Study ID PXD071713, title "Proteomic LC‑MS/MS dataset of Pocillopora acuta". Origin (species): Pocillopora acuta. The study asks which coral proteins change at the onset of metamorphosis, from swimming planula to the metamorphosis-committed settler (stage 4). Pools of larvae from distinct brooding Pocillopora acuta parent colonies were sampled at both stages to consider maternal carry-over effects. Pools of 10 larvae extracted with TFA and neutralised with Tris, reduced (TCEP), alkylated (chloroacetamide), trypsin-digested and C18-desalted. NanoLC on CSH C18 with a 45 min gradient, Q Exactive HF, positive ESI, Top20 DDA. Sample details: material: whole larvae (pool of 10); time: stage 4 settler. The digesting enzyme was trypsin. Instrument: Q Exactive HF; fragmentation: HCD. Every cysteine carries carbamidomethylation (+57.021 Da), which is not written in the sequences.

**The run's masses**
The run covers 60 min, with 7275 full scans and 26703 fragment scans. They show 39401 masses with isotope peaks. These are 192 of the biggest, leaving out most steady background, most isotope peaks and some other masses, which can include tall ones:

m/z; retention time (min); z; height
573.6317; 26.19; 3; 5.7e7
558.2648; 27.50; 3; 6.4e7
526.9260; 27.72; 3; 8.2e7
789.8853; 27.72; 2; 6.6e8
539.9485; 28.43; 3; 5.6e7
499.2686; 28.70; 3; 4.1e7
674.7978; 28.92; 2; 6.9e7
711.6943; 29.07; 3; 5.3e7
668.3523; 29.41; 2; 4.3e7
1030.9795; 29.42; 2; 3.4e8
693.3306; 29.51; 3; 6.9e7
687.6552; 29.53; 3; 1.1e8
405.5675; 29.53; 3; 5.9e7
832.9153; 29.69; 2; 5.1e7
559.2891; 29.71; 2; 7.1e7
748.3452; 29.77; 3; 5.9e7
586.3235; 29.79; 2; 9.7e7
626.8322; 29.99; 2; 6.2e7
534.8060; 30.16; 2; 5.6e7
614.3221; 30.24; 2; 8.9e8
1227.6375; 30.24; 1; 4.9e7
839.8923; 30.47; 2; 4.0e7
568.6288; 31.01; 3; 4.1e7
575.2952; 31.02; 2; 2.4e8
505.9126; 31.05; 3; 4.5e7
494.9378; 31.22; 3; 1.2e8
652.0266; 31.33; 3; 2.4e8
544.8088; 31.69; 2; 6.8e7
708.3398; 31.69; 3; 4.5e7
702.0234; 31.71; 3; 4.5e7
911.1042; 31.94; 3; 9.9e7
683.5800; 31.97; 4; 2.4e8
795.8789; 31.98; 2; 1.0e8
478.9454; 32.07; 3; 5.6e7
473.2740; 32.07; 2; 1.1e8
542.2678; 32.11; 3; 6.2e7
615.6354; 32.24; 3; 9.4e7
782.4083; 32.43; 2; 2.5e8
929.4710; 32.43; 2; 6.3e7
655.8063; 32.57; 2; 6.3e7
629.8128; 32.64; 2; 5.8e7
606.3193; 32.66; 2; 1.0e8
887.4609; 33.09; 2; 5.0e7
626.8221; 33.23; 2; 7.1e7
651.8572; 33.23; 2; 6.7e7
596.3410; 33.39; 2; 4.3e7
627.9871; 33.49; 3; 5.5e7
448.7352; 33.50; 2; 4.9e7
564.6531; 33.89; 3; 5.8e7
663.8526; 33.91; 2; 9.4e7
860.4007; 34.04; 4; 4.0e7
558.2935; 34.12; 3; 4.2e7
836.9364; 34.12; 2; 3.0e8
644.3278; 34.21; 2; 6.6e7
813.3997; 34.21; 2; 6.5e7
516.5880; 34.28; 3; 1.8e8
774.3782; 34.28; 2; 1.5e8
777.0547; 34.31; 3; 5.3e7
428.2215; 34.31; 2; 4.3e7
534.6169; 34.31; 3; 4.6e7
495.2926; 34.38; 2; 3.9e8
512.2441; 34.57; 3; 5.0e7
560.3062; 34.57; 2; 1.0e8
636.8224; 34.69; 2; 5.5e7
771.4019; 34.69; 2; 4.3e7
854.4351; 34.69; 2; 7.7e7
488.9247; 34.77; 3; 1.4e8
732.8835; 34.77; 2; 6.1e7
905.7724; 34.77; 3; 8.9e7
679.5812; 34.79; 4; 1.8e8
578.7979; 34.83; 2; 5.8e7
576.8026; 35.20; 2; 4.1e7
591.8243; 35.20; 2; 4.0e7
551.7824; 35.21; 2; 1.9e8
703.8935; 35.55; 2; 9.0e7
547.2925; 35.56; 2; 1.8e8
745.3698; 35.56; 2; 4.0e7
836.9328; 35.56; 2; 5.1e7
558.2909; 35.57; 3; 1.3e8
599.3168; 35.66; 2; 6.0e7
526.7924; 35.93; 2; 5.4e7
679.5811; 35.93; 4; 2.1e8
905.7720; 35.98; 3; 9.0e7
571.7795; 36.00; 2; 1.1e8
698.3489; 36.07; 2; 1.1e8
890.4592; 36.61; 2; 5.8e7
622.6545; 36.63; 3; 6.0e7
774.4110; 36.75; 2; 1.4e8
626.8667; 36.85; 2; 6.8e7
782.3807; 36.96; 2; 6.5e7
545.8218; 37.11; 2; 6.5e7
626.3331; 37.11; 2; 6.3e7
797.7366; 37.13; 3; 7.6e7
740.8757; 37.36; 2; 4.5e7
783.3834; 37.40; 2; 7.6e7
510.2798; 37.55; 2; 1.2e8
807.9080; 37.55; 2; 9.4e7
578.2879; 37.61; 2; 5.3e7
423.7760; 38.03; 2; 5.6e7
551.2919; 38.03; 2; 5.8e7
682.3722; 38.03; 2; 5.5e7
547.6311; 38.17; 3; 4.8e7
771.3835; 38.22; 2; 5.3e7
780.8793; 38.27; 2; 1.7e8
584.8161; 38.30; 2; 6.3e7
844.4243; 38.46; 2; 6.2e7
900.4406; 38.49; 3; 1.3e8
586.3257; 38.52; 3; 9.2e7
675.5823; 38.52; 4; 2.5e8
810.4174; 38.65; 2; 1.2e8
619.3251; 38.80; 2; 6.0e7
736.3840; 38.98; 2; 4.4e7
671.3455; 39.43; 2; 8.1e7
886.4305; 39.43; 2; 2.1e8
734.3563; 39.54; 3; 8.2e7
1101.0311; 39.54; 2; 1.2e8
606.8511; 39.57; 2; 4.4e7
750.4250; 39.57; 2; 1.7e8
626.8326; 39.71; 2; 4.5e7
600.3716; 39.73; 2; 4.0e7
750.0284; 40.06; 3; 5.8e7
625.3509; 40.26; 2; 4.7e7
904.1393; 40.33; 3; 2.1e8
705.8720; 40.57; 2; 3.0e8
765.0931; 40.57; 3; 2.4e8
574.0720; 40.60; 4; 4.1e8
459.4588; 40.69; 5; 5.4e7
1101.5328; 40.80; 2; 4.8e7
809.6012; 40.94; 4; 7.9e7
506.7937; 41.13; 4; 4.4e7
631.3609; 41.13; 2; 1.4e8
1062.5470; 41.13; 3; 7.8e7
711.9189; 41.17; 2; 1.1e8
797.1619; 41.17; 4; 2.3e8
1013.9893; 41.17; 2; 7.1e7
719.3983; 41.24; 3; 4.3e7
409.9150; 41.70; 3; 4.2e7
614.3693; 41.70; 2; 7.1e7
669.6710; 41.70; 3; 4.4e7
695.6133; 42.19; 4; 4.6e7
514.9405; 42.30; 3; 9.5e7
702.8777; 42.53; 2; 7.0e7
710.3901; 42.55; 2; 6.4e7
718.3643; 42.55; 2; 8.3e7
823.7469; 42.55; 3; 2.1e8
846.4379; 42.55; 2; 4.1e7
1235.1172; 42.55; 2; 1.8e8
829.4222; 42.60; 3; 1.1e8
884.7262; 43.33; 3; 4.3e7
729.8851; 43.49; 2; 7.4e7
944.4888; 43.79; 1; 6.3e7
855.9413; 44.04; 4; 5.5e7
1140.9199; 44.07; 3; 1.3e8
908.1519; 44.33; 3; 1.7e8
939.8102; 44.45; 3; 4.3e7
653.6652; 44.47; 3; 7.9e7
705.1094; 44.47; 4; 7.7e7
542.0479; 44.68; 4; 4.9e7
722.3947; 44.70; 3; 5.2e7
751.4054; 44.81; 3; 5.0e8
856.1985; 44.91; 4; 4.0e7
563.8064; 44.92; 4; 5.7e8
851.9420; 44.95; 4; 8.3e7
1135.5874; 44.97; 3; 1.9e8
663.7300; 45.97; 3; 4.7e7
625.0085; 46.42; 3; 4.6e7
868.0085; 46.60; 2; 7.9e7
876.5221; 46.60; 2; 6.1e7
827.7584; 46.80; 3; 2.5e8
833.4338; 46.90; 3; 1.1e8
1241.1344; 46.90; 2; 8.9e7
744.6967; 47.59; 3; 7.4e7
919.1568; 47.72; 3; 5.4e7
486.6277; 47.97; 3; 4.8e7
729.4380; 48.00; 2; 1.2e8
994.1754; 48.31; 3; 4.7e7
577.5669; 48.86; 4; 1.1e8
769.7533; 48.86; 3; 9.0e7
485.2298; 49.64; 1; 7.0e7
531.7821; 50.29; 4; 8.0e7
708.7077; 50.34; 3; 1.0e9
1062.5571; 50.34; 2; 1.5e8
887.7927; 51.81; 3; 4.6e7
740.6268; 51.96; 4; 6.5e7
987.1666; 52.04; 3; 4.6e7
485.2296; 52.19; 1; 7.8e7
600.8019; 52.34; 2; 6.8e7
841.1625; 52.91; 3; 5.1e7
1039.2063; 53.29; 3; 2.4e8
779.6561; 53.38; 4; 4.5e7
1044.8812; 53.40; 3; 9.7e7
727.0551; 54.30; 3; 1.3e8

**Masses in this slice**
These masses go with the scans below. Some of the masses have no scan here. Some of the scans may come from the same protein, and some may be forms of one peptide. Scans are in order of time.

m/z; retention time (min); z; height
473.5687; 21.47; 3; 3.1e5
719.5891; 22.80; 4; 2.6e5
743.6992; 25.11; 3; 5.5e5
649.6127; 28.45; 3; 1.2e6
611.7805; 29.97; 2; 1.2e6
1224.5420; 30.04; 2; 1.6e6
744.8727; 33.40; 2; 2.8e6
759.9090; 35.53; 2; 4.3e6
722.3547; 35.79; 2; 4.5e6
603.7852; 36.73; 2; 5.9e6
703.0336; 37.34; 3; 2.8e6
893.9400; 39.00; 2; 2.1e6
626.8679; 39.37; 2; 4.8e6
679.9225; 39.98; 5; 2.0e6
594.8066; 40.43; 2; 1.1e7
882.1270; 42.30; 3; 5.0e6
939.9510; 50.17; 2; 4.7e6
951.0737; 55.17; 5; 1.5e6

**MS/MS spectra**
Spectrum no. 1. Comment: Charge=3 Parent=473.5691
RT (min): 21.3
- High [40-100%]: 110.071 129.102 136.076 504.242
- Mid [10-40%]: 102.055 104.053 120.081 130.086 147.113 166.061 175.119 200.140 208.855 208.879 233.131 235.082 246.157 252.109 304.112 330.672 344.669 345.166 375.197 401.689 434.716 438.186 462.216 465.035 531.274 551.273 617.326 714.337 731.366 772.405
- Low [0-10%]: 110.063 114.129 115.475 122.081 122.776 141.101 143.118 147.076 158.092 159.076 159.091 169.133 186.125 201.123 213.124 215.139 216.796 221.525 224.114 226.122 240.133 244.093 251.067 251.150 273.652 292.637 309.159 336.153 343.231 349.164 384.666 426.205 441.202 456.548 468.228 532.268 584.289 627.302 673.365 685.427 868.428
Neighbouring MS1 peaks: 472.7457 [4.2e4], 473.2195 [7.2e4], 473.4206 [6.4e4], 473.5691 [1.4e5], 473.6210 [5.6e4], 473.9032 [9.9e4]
Call: NHWLHNIEEAR, high
Assignments: 175.12 = y1, 246.16 = y2, 375.20 = y3, 504.24 = y4, 617.33 = y5, 731.37 = y6, 868.43 = y7, 434.72 = y7++, 252.11 = b2, 438.19 = b3, 551.27 = b4, 344.67 = b5++, 401.69 = b6++, 158.09 = y1-NH3, 714.34 = y6-NH3, 426.21 = y7-NH3++, 235.08 = b2-NH3, 336.15 = b5-NH3++, 224.11 = a2, 251.15 = int. LH, 102.06 = immonium E, 110.07 = immonium H, 159.09 = immonium W

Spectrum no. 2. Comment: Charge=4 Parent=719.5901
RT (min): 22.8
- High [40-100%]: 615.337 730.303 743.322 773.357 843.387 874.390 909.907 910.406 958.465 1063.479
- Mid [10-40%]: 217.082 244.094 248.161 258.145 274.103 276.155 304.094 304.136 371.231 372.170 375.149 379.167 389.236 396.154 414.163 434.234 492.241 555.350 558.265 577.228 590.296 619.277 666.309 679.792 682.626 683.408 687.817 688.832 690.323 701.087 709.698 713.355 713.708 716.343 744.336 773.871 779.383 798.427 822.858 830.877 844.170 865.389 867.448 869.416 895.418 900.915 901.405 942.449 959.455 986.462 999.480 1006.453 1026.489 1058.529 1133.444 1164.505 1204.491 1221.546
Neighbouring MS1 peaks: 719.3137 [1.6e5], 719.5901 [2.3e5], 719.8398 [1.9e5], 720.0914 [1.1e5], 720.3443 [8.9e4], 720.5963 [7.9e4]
Call: KIEALQDCVASDNGTNDSARDPELEK, high
Assignments: 276.16 = y2, 389.24 = y3, 615.34 = y5, 687.82 = y12++, 716.34 = y13++, 773.36 = y14++, 830.88 = y15++, 874.39 = y16++, 909.91 = y17++, 959.46 = y18++, 371.23 = b3, 555.35 = b5, 683.41 = b6, 798.43 = b7, 958.47 = b8, 910.41 = b25+++, 258.15 = y2-H2O, 865.39 = y16-H2O++, 900.92 = y17-H2O++, 901.41 = y17-NH3++, 274.10 = int. ASD

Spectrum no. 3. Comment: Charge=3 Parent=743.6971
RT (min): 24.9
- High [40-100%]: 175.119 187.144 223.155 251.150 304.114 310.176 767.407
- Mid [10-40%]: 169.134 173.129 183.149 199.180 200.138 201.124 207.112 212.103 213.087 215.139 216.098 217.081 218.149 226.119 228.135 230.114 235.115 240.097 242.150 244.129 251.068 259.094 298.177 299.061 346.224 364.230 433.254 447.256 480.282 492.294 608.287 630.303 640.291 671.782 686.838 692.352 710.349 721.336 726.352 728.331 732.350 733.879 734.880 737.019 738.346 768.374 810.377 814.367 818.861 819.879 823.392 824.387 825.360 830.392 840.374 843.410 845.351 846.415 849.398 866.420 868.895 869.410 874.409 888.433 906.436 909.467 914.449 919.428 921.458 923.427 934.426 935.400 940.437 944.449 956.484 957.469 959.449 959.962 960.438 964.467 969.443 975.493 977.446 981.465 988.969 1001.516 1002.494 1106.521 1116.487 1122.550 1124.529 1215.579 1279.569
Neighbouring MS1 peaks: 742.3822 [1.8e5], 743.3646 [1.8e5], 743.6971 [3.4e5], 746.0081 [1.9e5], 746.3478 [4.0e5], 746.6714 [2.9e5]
Call: unknown

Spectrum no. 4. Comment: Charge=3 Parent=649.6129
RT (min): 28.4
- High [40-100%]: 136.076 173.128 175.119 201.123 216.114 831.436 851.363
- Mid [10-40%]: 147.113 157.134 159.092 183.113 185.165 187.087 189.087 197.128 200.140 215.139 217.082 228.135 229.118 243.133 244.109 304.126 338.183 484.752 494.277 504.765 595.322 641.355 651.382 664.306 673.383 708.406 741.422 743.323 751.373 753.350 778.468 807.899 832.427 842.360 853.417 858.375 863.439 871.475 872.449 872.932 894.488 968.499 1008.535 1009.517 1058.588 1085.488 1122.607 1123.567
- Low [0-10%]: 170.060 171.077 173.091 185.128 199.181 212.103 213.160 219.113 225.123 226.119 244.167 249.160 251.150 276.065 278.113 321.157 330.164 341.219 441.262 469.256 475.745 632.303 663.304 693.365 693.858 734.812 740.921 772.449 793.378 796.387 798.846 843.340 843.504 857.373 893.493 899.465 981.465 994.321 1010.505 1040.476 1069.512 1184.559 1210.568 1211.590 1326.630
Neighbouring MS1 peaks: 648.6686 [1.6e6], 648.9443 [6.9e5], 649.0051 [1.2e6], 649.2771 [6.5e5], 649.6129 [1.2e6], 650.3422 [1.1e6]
Call: GWSECDSDHYLTGVYR picked at isotope +2, high
Assignments: 175.12 = y1, 338.18 = y2, 494.28 = y4, 595.32 = y5, 708.41 = y6, 871.48 = y7, 1008.54 = y8, 504.77 = y8++, 1123.57 = y9, 1210.57 = y10, 663.30 = y11++, 743.32 = y12++, 851.36 = y14++, 244.11 = b2, 321.16 = y2-NH3, 734.81 = y12-NH3++, 798.85 = y13-H2O++, 842.36 = y14-H2O++, 216.11 = a2, 136.08 = immonium Y, 159.09 = immonium W

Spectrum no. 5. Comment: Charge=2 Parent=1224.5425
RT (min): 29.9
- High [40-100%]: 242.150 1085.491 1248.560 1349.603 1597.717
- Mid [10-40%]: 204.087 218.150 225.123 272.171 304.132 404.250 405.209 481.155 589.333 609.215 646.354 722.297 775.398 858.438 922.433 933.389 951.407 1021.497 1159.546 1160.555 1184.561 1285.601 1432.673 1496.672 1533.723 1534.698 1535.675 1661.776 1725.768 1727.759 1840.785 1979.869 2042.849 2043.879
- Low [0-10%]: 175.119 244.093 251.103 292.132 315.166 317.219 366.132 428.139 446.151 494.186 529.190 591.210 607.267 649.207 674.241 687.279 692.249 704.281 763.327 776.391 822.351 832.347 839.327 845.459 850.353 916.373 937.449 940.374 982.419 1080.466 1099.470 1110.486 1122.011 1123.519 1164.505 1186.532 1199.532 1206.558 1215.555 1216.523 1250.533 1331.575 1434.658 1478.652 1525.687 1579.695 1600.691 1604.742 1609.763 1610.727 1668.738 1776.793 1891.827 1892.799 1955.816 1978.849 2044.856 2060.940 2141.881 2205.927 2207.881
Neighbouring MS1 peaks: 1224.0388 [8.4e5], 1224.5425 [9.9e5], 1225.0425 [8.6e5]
Call: LQYSDDGATFSYYM(+15.99)EAGQSVAK picked at isotope +1, high
Assignments: 218.15 = y2, 317.22 = y3, 404.25 = y4, 589.33 = y6, 1349.60 = y12, 1496.67 = y13, 1597.72 = y14, 1668.74 = y15, 1725.77 = y16, 1840.79 = y17, 1955.82 = y18, 2042.85 = y19, 2205.93 = y20, 242.15 = b2, 405.21 = b3, 607.27 = b5, 722.30 = b6, 850.35 = b8, 951.41 = b9, 1285.60 = y12-CH4SO, 1331.58 = y12-H2O, 1432.67 = y13-CH4SO, 1478.65 = y13-H2O, 1533.72 = y14-CH4SO, 1579.70 = y14-H2O, 1661.78 = y16-CH4SO, 1776.79 = y17-CH4SO, 1891.83 = y18-CH4SO, 225.12 = b2-NH3, 704.28 = b6-H2O, 832.35 = b8-H2O, 933.39 = b9-H2O, 1080.47 = b10-H2O, 244.09 = int. DGA, 315.17 = int. QSV, 481.16 = int. YSDD, 494.19 = int. QYSD

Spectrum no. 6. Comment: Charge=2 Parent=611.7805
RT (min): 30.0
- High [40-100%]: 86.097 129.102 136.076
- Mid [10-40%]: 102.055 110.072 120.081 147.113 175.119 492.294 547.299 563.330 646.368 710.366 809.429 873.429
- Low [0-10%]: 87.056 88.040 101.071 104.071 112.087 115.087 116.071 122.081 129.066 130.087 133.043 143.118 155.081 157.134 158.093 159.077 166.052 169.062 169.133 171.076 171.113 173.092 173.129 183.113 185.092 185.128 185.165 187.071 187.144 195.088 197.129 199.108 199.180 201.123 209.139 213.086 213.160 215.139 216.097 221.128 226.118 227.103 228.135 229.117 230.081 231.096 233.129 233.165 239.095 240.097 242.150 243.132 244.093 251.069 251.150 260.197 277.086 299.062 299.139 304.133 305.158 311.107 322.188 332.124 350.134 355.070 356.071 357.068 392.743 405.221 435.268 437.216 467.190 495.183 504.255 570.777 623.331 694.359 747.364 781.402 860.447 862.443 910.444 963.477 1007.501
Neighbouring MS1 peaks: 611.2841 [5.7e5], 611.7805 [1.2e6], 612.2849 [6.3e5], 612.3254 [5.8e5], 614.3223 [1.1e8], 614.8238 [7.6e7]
Call: EGYYM(+15.99)AGIFR, high
Assignments: 175.12 = y1, 322.19 = y2, 435.27 = y3, 492.29 = y4, 563.33 = y5, 710.37 = y6, 873.43 = y7, 437.22 = y7++, 187.07 = b2, 350.13 = b3, 158.09 = y1-NH3, 305.16 = y2-NH3, 646.37 = y6-CH4SO, 809.43 = y7-CH4SO, 405.22 = y7-CH4SO++, 169.06 = b2-H2O, 332.12 = b3-H2O, 495.18 = b4-H2O, 102.06 = a1, 159.08 = a2, 101.07 = int. AG-CO, 129.07 = int. AG, 143.12 = int. GI-CO, 171.11 = int. GI, 242.15 = int. AGI, 311.11 = int. YM(+15.99), 86.10 = immonium L/I, 112.09 = immonium R-NH3, 120.08 = immonium F, 136.08 = immonium Y

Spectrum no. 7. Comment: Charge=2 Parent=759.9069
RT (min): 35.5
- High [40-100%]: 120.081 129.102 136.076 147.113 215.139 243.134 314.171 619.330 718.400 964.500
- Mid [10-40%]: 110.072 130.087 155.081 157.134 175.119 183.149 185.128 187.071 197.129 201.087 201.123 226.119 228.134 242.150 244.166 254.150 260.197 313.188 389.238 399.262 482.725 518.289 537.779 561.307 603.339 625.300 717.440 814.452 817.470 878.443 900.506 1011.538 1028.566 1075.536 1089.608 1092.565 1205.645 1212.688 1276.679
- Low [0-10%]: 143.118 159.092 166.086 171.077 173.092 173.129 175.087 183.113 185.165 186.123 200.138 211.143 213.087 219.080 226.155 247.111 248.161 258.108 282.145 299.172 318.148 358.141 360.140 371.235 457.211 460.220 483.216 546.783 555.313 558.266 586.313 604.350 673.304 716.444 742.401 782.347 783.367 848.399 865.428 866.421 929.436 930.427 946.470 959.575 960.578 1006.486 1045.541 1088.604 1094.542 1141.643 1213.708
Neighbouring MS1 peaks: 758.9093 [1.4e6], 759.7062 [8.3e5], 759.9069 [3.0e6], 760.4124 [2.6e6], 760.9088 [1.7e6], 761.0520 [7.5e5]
Call: IEALQM(+15.99)VVTEEIK, high
Assignments: 147.11 = y1, 260.20 = y2, 389.24 = y3, 518.29 = y4, 619.33 = y5, 718.40 = y6, 817.47 = y7, 964.50 = y8, 1092.57 = y9, 546.78 = y9++, 1205.65 = y10, 1276.68 = y11, 243.13 = b2, 314.17 = b3, 555.31 = b5, 129.10 = y1-H2O, 130.09 = y1-NH3, 371.24 = y3-H2O, 900.51 = y8-CH4SO, 1028.57 = y9-CH4SO, 1075.54 = y9-NH3, 537.78 = y9-H2O++, 1141.64 = y10-CH4SO, 1212.69 = y11-CH4SO, 215.14 = a2, 313.19 = int. ALQ, 360.14 = int. TEE, 460.22 = int. ALQM(+15.99)

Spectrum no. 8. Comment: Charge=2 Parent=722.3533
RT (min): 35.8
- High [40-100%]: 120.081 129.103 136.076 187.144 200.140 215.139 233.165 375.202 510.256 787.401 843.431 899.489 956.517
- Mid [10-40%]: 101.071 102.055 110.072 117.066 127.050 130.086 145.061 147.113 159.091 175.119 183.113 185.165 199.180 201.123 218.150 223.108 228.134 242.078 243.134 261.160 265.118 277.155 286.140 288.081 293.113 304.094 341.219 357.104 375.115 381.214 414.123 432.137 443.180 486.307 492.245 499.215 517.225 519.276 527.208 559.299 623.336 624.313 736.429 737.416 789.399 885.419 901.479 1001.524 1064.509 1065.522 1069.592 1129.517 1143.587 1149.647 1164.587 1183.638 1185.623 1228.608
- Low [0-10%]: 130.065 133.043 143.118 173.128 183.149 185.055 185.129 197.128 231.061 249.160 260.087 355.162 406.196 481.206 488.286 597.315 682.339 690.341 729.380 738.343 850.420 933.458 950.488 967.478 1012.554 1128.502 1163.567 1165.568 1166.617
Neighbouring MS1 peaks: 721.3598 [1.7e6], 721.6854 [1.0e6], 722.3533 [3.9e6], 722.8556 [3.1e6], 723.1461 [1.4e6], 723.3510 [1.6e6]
Call: GSDDGIYLIEYAK, high
Assignments: 147.11 = y1, 218.15 = y2, 381.21 = y3, 510.26 = y4, 623.34 = y5, 736.43 = y6, 899.49 = y7, 1069.59 = y9, 145.06 = b2, 260.09 = b3, 375.12 = b4, 432.14 = b5, 129.10 = y1-H2O, 130.09 = y1-NH3, 200.14 = y2-H2O, 201.12 = y2-NH3, 492.25 = y4-H2O, 1166.62 = y10-H2O, 127.05 = b2-H2O, 242.08 = b3-H2O, 357.10 = b4-H2O, 414.12 = b5-H2O, 527.21 = b6-H2O, 117.07 = a2, 286.14 = int. DGI, 288.08 = int. DDG, 406.20 = int. IEY, 102.06 = immonium E, 136.08 = immonium Y

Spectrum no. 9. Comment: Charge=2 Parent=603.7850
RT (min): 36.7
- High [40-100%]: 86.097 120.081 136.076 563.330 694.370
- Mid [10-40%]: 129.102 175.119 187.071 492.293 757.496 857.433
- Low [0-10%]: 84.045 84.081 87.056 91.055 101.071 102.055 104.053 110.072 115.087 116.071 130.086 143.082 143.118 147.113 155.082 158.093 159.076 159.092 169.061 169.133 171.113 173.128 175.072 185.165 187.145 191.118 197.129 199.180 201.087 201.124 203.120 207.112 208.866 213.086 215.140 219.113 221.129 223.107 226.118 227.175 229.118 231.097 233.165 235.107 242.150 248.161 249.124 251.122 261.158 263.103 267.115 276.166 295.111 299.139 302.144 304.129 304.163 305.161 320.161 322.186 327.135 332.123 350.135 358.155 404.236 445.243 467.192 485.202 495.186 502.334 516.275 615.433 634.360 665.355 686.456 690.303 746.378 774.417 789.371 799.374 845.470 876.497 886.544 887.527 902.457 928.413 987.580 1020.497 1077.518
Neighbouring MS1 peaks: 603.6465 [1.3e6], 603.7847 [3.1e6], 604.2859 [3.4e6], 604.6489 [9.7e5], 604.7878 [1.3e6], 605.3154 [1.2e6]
Against scan 6, this peptide measures about 15.99 Da lighter. The peaks in common include that scan's b2, b3, y1, y2, y4 and y5. Shifted by that mass: scan 6's y6 to 694.37, y7 to 857.43.
Call: EGYYMAGIFR, high
Assignments: 175.12 = y1, 322.19 = y2, 492.29 = y4, 563.33 = y5, 694.37 = y6, 857.43 = y7, 1020.50 = y8, 1077.52 = y9, 187.07 = b2, 350.14 = b3, 158.09 = y1-NH3, 305.16 = y2-NH3, 169.06 = b2-H2O, 332.12 = b3-H2O, 495.19 = b4-H2O, 102.06 = a1, 159.08 = a2, 143.12 = int. GI-CO, 171.11 = int. GI, 233.17 = int. IF-CO, 242.15 = int. AGI, 261.16 = int. IF, 267.12 = int. YM-CO, 295.11 = int. YM, 299.14 = int. YY-CO, 327.14 = int. YY, 84.05 = immonium E-H2O, 86.10 = immonium L/I, 104.05 = immonium M, 120.08 = immonium F, 136.08 = immonium Y
Likely also present: FATEAAITILR (2+, m/z 603.35): 219.11 = b2, 320.16 = b3, 502.33 = y4, 686.46 = y6, 757.50 = y7, 987.58 = y9

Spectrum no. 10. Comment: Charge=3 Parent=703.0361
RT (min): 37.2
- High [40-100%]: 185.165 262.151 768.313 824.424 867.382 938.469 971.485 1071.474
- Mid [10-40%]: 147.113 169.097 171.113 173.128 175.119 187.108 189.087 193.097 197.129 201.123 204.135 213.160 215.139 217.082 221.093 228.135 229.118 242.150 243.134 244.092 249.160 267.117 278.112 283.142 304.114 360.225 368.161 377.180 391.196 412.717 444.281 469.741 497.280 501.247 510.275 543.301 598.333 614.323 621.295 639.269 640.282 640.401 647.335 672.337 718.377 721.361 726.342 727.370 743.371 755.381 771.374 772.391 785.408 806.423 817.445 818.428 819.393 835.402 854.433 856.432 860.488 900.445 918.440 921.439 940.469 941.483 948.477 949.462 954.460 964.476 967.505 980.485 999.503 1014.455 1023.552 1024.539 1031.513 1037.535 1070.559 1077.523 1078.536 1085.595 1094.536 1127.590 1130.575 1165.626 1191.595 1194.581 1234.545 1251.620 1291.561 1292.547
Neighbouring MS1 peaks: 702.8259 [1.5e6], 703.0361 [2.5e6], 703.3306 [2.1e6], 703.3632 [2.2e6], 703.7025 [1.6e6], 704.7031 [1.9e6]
Call: APANFLEIDVVNPETHGVGK, high
Assignments: 147.11 = y1, 204.14 = y2, 360.23 = y4, 497.28 = y5, 598.33 = y6, 727.37 = y7, 824.42 = y8, 412.72 = y8++, 938.47 = y9, 469.74 = y9++, 1037.54 = y10, 1251.62 = y12, 169.10 = b2, 501.25 = b5, 614.32 = b6, 743.37 = b7, 971.49 = b9, 1070.56 = b10, 187.11 = y2-NH3, 806.42 = y8-H2O, 921.44 = y9-NH3, 510.28 = y10-H2O++, 726.34 = b7-NH3, 954.46 = b9-NH3, 283.14 = int. PAN, 621.30 = int. PETHGV, 672.34 = int. PANFLE

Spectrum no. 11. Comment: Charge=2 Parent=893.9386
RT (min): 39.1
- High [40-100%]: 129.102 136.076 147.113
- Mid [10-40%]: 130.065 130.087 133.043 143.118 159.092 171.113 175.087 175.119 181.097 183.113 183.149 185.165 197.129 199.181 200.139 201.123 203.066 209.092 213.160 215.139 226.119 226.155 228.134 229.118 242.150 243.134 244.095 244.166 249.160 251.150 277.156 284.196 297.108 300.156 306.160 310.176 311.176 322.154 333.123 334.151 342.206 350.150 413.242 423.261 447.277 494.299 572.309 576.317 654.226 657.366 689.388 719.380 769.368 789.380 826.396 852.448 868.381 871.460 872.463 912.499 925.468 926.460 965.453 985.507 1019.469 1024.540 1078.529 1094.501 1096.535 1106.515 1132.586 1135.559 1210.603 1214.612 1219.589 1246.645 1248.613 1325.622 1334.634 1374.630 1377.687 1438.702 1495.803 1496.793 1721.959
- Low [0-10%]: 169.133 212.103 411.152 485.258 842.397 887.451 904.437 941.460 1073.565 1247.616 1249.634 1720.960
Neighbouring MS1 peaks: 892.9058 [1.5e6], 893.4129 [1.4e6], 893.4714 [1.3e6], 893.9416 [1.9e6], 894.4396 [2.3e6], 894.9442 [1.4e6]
Call: LGLECTQPVHLELYD, high
Assignments: 297.11 = y2, 789.38 = y6, 985.51 = y8, 1214.61 = y10, 1374.63 = y11, 171.11 = b2, 284.20 = b3, 413.24 = b4, 1135.56 = b10, 1377.69 = b12, 1096.54 = y9-NH3, 143.12 = a2, 133.04 = immonium C(cam), 136.08 = immonium Y

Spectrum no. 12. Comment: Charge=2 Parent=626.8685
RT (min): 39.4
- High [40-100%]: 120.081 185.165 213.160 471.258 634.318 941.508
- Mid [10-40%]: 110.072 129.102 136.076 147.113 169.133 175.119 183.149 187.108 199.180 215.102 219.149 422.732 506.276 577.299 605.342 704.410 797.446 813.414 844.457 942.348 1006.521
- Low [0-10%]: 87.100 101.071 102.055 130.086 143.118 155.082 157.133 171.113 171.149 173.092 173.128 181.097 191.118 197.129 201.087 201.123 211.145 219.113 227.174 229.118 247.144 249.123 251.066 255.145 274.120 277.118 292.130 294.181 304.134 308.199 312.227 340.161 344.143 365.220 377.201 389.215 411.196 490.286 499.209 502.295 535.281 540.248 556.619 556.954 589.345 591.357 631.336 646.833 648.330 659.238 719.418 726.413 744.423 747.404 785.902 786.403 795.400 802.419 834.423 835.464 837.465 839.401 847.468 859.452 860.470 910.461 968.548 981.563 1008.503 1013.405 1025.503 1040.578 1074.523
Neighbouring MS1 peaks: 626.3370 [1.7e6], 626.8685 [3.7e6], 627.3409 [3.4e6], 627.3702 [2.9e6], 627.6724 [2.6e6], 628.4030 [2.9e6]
Call: IVVPPLPGDAFK, high
Assignments: 147.11 = y1, 294.18 = y2, 365.22 = y3, 634.32 = y6, 747.40 = y7, 844.46 = y8, 422.73 = y8++, 941.51 = y9, 471.26 = y9++, 1040.58 = y10, 213.16 = b2, 312.23 = b3, 129.10 = y1-H2O, 130.09 = y1-NH3, 185.17 = a2, 155.08 = int. PG, 169.13 = int. VP-CO, 183.15 = int. PL-CO, 191.12 = int. AF-CO, 197.13 = int. VP, 211.15 = int. PL, 219.11 = int. AF, 308.20 = int. PPL, 577.30 = int. PPLPGD, 120.08 = immonium F
Likely also present: VFFDIEIGGQK (2+, m/z 626.83): 247.14 = b2, 389.22 = y4, 502.30 = y5, 631.34 = y6, 744.42 = y7, 859.45 = y8, 1006.52 = y9

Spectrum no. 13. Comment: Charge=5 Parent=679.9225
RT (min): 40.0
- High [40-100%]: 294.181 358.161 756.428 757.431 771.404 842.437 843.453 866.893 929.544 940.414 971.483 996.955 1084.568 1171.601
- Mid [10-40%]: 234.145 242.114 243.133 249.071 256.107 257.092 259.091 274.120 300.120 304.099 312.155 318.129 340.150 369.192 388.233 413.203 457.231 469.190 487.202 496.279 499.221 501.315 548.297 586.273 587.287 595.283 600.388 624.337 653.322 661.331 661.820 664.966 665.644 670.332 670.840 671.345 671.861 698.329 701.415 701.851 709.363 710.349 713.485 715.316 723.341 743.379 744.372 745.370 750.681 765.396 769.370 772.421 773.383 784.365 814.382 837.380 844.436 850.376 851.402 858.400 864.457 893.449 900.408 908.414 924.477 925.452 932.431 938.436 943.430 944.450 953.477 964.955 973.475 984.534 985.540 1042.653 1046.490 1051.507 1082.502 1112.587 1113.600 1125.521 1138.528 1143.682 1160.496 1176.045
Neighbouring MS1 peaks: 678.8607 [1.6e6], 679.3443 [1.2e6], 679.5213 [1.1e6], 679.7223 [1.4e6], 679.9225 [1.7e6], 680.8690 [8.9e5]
Call: DLEVEEVEVTSAVLM(+15.99)GGAHHLGQYCDKDFK picked at isotope +3, fairly high
Assignments: 294.18 = y2, 1160.50 = y9, 866.89 = y15++, 940.41 = y16++, 996.96 = y17++, 664.97 = y17+++, 1046.49 = y18++, 1125.52 = y20++, 750.68 = y20+++, 1176.05 = y21++, 784.37 = y21+++, 358.16 = b3, 457.23 = b4, 586.27 = b5, 715.32 = b6, 814.38 = b7, 943.43 = b8, 908.41 = y16-CH4SO++, 964.96 = y17-CH4SO++, 340.15 = b3-H2O, 1051.51 = b20-H2O++, 487.20 = int. EVEE

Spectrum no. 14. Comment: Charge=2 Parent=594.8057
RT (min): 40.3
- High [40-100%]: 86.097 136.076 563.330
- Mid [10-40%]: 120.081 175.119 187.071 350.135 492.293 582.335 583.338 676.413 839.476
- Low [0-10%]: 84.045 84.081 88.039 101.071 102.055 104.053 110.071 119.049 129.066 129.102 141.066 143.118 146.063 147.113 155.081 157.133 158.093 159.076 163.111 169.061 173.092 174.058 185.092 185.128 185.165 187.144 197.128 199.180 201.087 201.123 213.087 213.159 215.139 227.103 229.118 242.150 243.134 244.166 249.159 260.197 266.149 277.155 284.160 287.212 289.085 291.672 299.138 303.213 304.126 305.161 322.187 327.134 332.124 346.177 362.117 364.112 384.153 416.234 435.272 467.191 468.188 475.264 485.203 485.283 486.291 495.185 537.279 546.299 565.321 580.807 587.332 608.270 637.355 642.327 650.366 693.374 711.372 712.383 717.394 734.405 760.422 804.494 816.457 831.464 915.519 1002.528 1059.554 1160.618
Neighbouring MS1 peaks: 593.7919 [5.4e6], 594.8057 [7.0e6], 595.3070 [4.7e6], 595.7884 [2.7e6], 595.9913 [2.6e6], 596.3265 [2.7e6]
Call: EGYYLAGIFR, high
Assignments: 175.12 = y1, 322.19 = y2, 435.27 = y3, 492.29 = y4, 563.33 = y5, 676.41 = y6, 839.48 = y7, 1059.55 = y9, 187.07 = b2, 350.14 = b3, 158.09 = y1-NH3, 305.16 = y2-NH3, 475.26 = y4-NH3, 546.30 = y5-NH3, 169.06 = b2-H2O, 332.12 = b3-H2O, 495.19 = b4-H2O, 608.27 = b5-H2O, 102.06 = a1, 159.08 = a2, 101.07 = int. AG-CO, 129.07 = int. AG, 157.13 = int. LA-CO, 185.13 = int. LA, 242.15 = int. LAG, 249.16 = int. YL-CO, 277.16 = int. YL, 299.14 = int. YY-CO, 327.13 = int. YY, 384.15 = int. GYY, 84.05 = immonium E-H2O, 86.10 = immonium L/I, 120.08 = immonium F, 136.08 = immonium Y

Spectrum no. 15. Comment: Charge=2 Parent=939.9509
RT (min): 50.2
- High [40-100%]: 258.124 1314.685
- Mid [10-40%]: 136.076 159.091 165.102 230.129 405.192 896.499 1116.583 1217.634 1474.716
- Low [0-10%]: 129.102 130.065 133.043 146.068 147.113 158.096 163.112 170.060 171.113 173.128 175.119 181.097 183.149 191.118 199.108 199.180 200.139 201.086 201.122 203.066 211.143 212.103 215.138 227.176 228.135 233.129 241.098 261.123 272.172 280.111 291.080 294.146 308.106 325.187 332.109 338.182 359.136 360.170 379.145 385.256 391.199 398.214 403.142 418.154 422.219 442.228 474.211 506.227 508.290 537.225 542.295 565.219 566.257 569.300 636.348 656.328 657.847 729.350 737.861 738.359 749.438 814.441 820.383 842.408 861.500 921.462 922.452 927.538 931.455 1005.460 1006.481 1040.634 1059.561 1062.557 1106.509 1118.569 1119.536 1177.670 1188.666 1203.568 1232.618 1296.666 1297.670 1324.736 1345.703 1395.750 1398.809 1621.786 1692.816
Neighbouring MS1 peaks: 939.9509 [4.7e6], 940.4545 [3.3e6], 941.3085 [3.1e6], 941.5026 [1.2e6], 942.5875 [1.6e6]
Call: WAFCPTGYFLQGLYR, high
Assignments: 175.12 = y1, 338.18 = y2, 508.29 = y4, 636.35 = y5, 749.44 = y6, 896.50 = y7, 1059.56 = y8, 1116.58 = y9, 1217.63 = y10, 1314.69 = y11, 657.85 = y11++, 1474.72 = y12, 737.86 = y12++, 1621.79 = y13, 1692.82 = y14, 258.12 = b2, 405.19 = b3, 565.22 = b4, 1296.67 = y11-H2O, 1297.67 = y11-NH3, 729.35 = y12-NH3++, 230.13 = a2, 537.23 = a4, 171.11 = int. GL, 181.10 = int. PT-H2O, 199.11 = int. PT, 280.11 = int. FC-CO, 308.11 = int. FC, 359.14 = int. CPT, 379.15 = int. AFC, 566.26 = int. PTGYF, 133.04 = immonium C(cam), 136.08 = immonium Y, 159.09 = immonium W, 738.36 = y12++ 13C

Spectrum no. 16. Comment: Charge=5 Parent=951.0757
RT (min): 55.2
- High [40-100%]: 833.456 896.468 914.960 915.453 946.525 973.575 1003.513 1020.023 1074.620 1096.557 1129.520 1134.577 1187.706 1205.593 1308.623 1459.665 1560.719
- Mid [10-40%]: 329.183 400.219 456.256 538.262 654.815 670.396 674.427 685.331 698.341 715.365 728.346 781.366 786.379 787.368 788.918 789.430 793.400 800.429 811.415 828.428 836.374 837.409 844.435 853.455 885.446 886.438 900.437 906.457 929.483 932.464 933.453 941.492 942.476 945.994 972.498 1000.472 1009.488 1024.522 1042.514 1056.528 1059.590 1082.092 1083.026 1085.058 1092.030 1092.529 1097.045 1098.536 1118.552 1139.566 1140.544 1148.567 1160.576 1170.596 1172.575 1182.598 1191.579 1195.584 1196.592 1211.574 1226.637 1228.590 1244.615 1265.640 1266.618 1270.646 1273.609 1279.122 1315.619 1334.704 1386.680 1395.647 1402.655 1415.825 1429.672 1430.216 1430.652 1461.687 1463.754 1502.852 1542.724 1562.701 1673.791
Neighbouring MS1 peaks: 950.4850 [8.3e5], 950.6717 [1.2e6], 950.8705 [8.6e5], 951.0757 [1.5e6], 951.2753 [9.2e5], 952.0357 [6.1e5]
Call: no peptide assigned

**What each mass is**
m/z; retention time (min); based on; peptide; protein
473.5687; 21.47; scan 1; NHWLHNIEEAR; Uncharacterized protein (A0A3M6V513)
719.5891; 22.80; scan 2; KIEALQDCVASDNGTNDSARDPELEK; Arginine--tRNA ligase, cytoplasmic (A0AAU9WTU9)
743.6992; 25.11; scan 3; not assigned; -
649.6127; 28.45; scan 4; GWSECDSDHYLTGVYR picked at isotope +2; Uncharacterized protein (A0A3M6V513)
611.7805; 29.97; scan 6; EGYYM(+15.99)AGIFR; Uncharacterized protein (A0A3M6V513)
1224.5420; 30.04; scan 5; LQYSDDGATFSYYM(+15.99)EAGQSVAK picked at isotope +1; Uncharacterized protein (A0A3M6V513)
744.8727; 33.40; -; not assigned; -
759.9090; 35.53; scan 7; IEALQM(+15.99)VVTEEIK; 26S proteasome regulatory subunit 8 (A0A3M6UFS7)
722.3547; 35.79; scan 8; GSDDGIYLIEYAK; Uncharacterized protein (A0A3M6V513)
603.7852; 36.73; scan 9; EGYYMAGIFR; Uncharacterized protein (A0A3M6V513)
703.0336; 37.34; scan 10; APANFLEIDVVNPETHGVGK; Sorting nexin-3 (A0A3M6TXB3)
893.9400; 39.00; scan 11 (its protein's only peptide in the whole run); LGLECTQPVHLELYD; NADH dehydrogenase [ubiquinone] 1 alpha subcomplex subunit 8 (A0A3M6TW27) (rests on one peptide)
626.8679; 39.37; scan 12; IVVPPLPGDAFK; Sorting nexin-3 (A0A3M6TXB3)
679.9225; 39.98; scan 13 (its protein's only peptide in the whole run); DLEVEEVEVTSAVLM(+15.99)GGAHHLGQYCDKDFK picked at isotope +3; NADH dehydrogenase [ubiquinone] 1 alpha subcomplex subunit 8 (A0A3M6TW27) (rests on one peptide)
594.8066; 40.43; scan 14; EGYYLAGIFR; Uncharacterized protein (A0A3M6V513)
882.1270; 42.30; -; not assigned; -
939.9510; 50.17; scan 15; WAFCPTGYFLQGLYR; Uncharacterized protein (A0A3M6V513)
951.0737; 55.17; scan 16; not assigned; -

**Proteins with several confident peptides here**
- Scans 1, 4, 5, 6, 8, 9, 14 and 15: 7 peptides of Uncharacterized protein (pdam_00017406, A0A3M6V513, Pocillopora damicornis). These scans cover residues 1652-1673, 2418-2432, 2472-2487, 2626-2635, 3174-3186, 3234-3244 and 3278-3287 of its 3489 residues.
- Scans 10 and 12: 2 peptides of Sorting nexin-3 (pdam_00002068, A0A3M6TXB3, Pocillopora damicornis). These scans cover residues 29-48 and 92-103 of its 167 residues.
- Scans 11 and 13: 2 peptides of NADH dehydrogenase [ubiquinone] 1 alpha subcomplex subunit 8 (pdam_00008417, A0A3M6TW27, Pocillopora damicornis). These scans cover residues 12-41 and 114-128 of its 128 residues.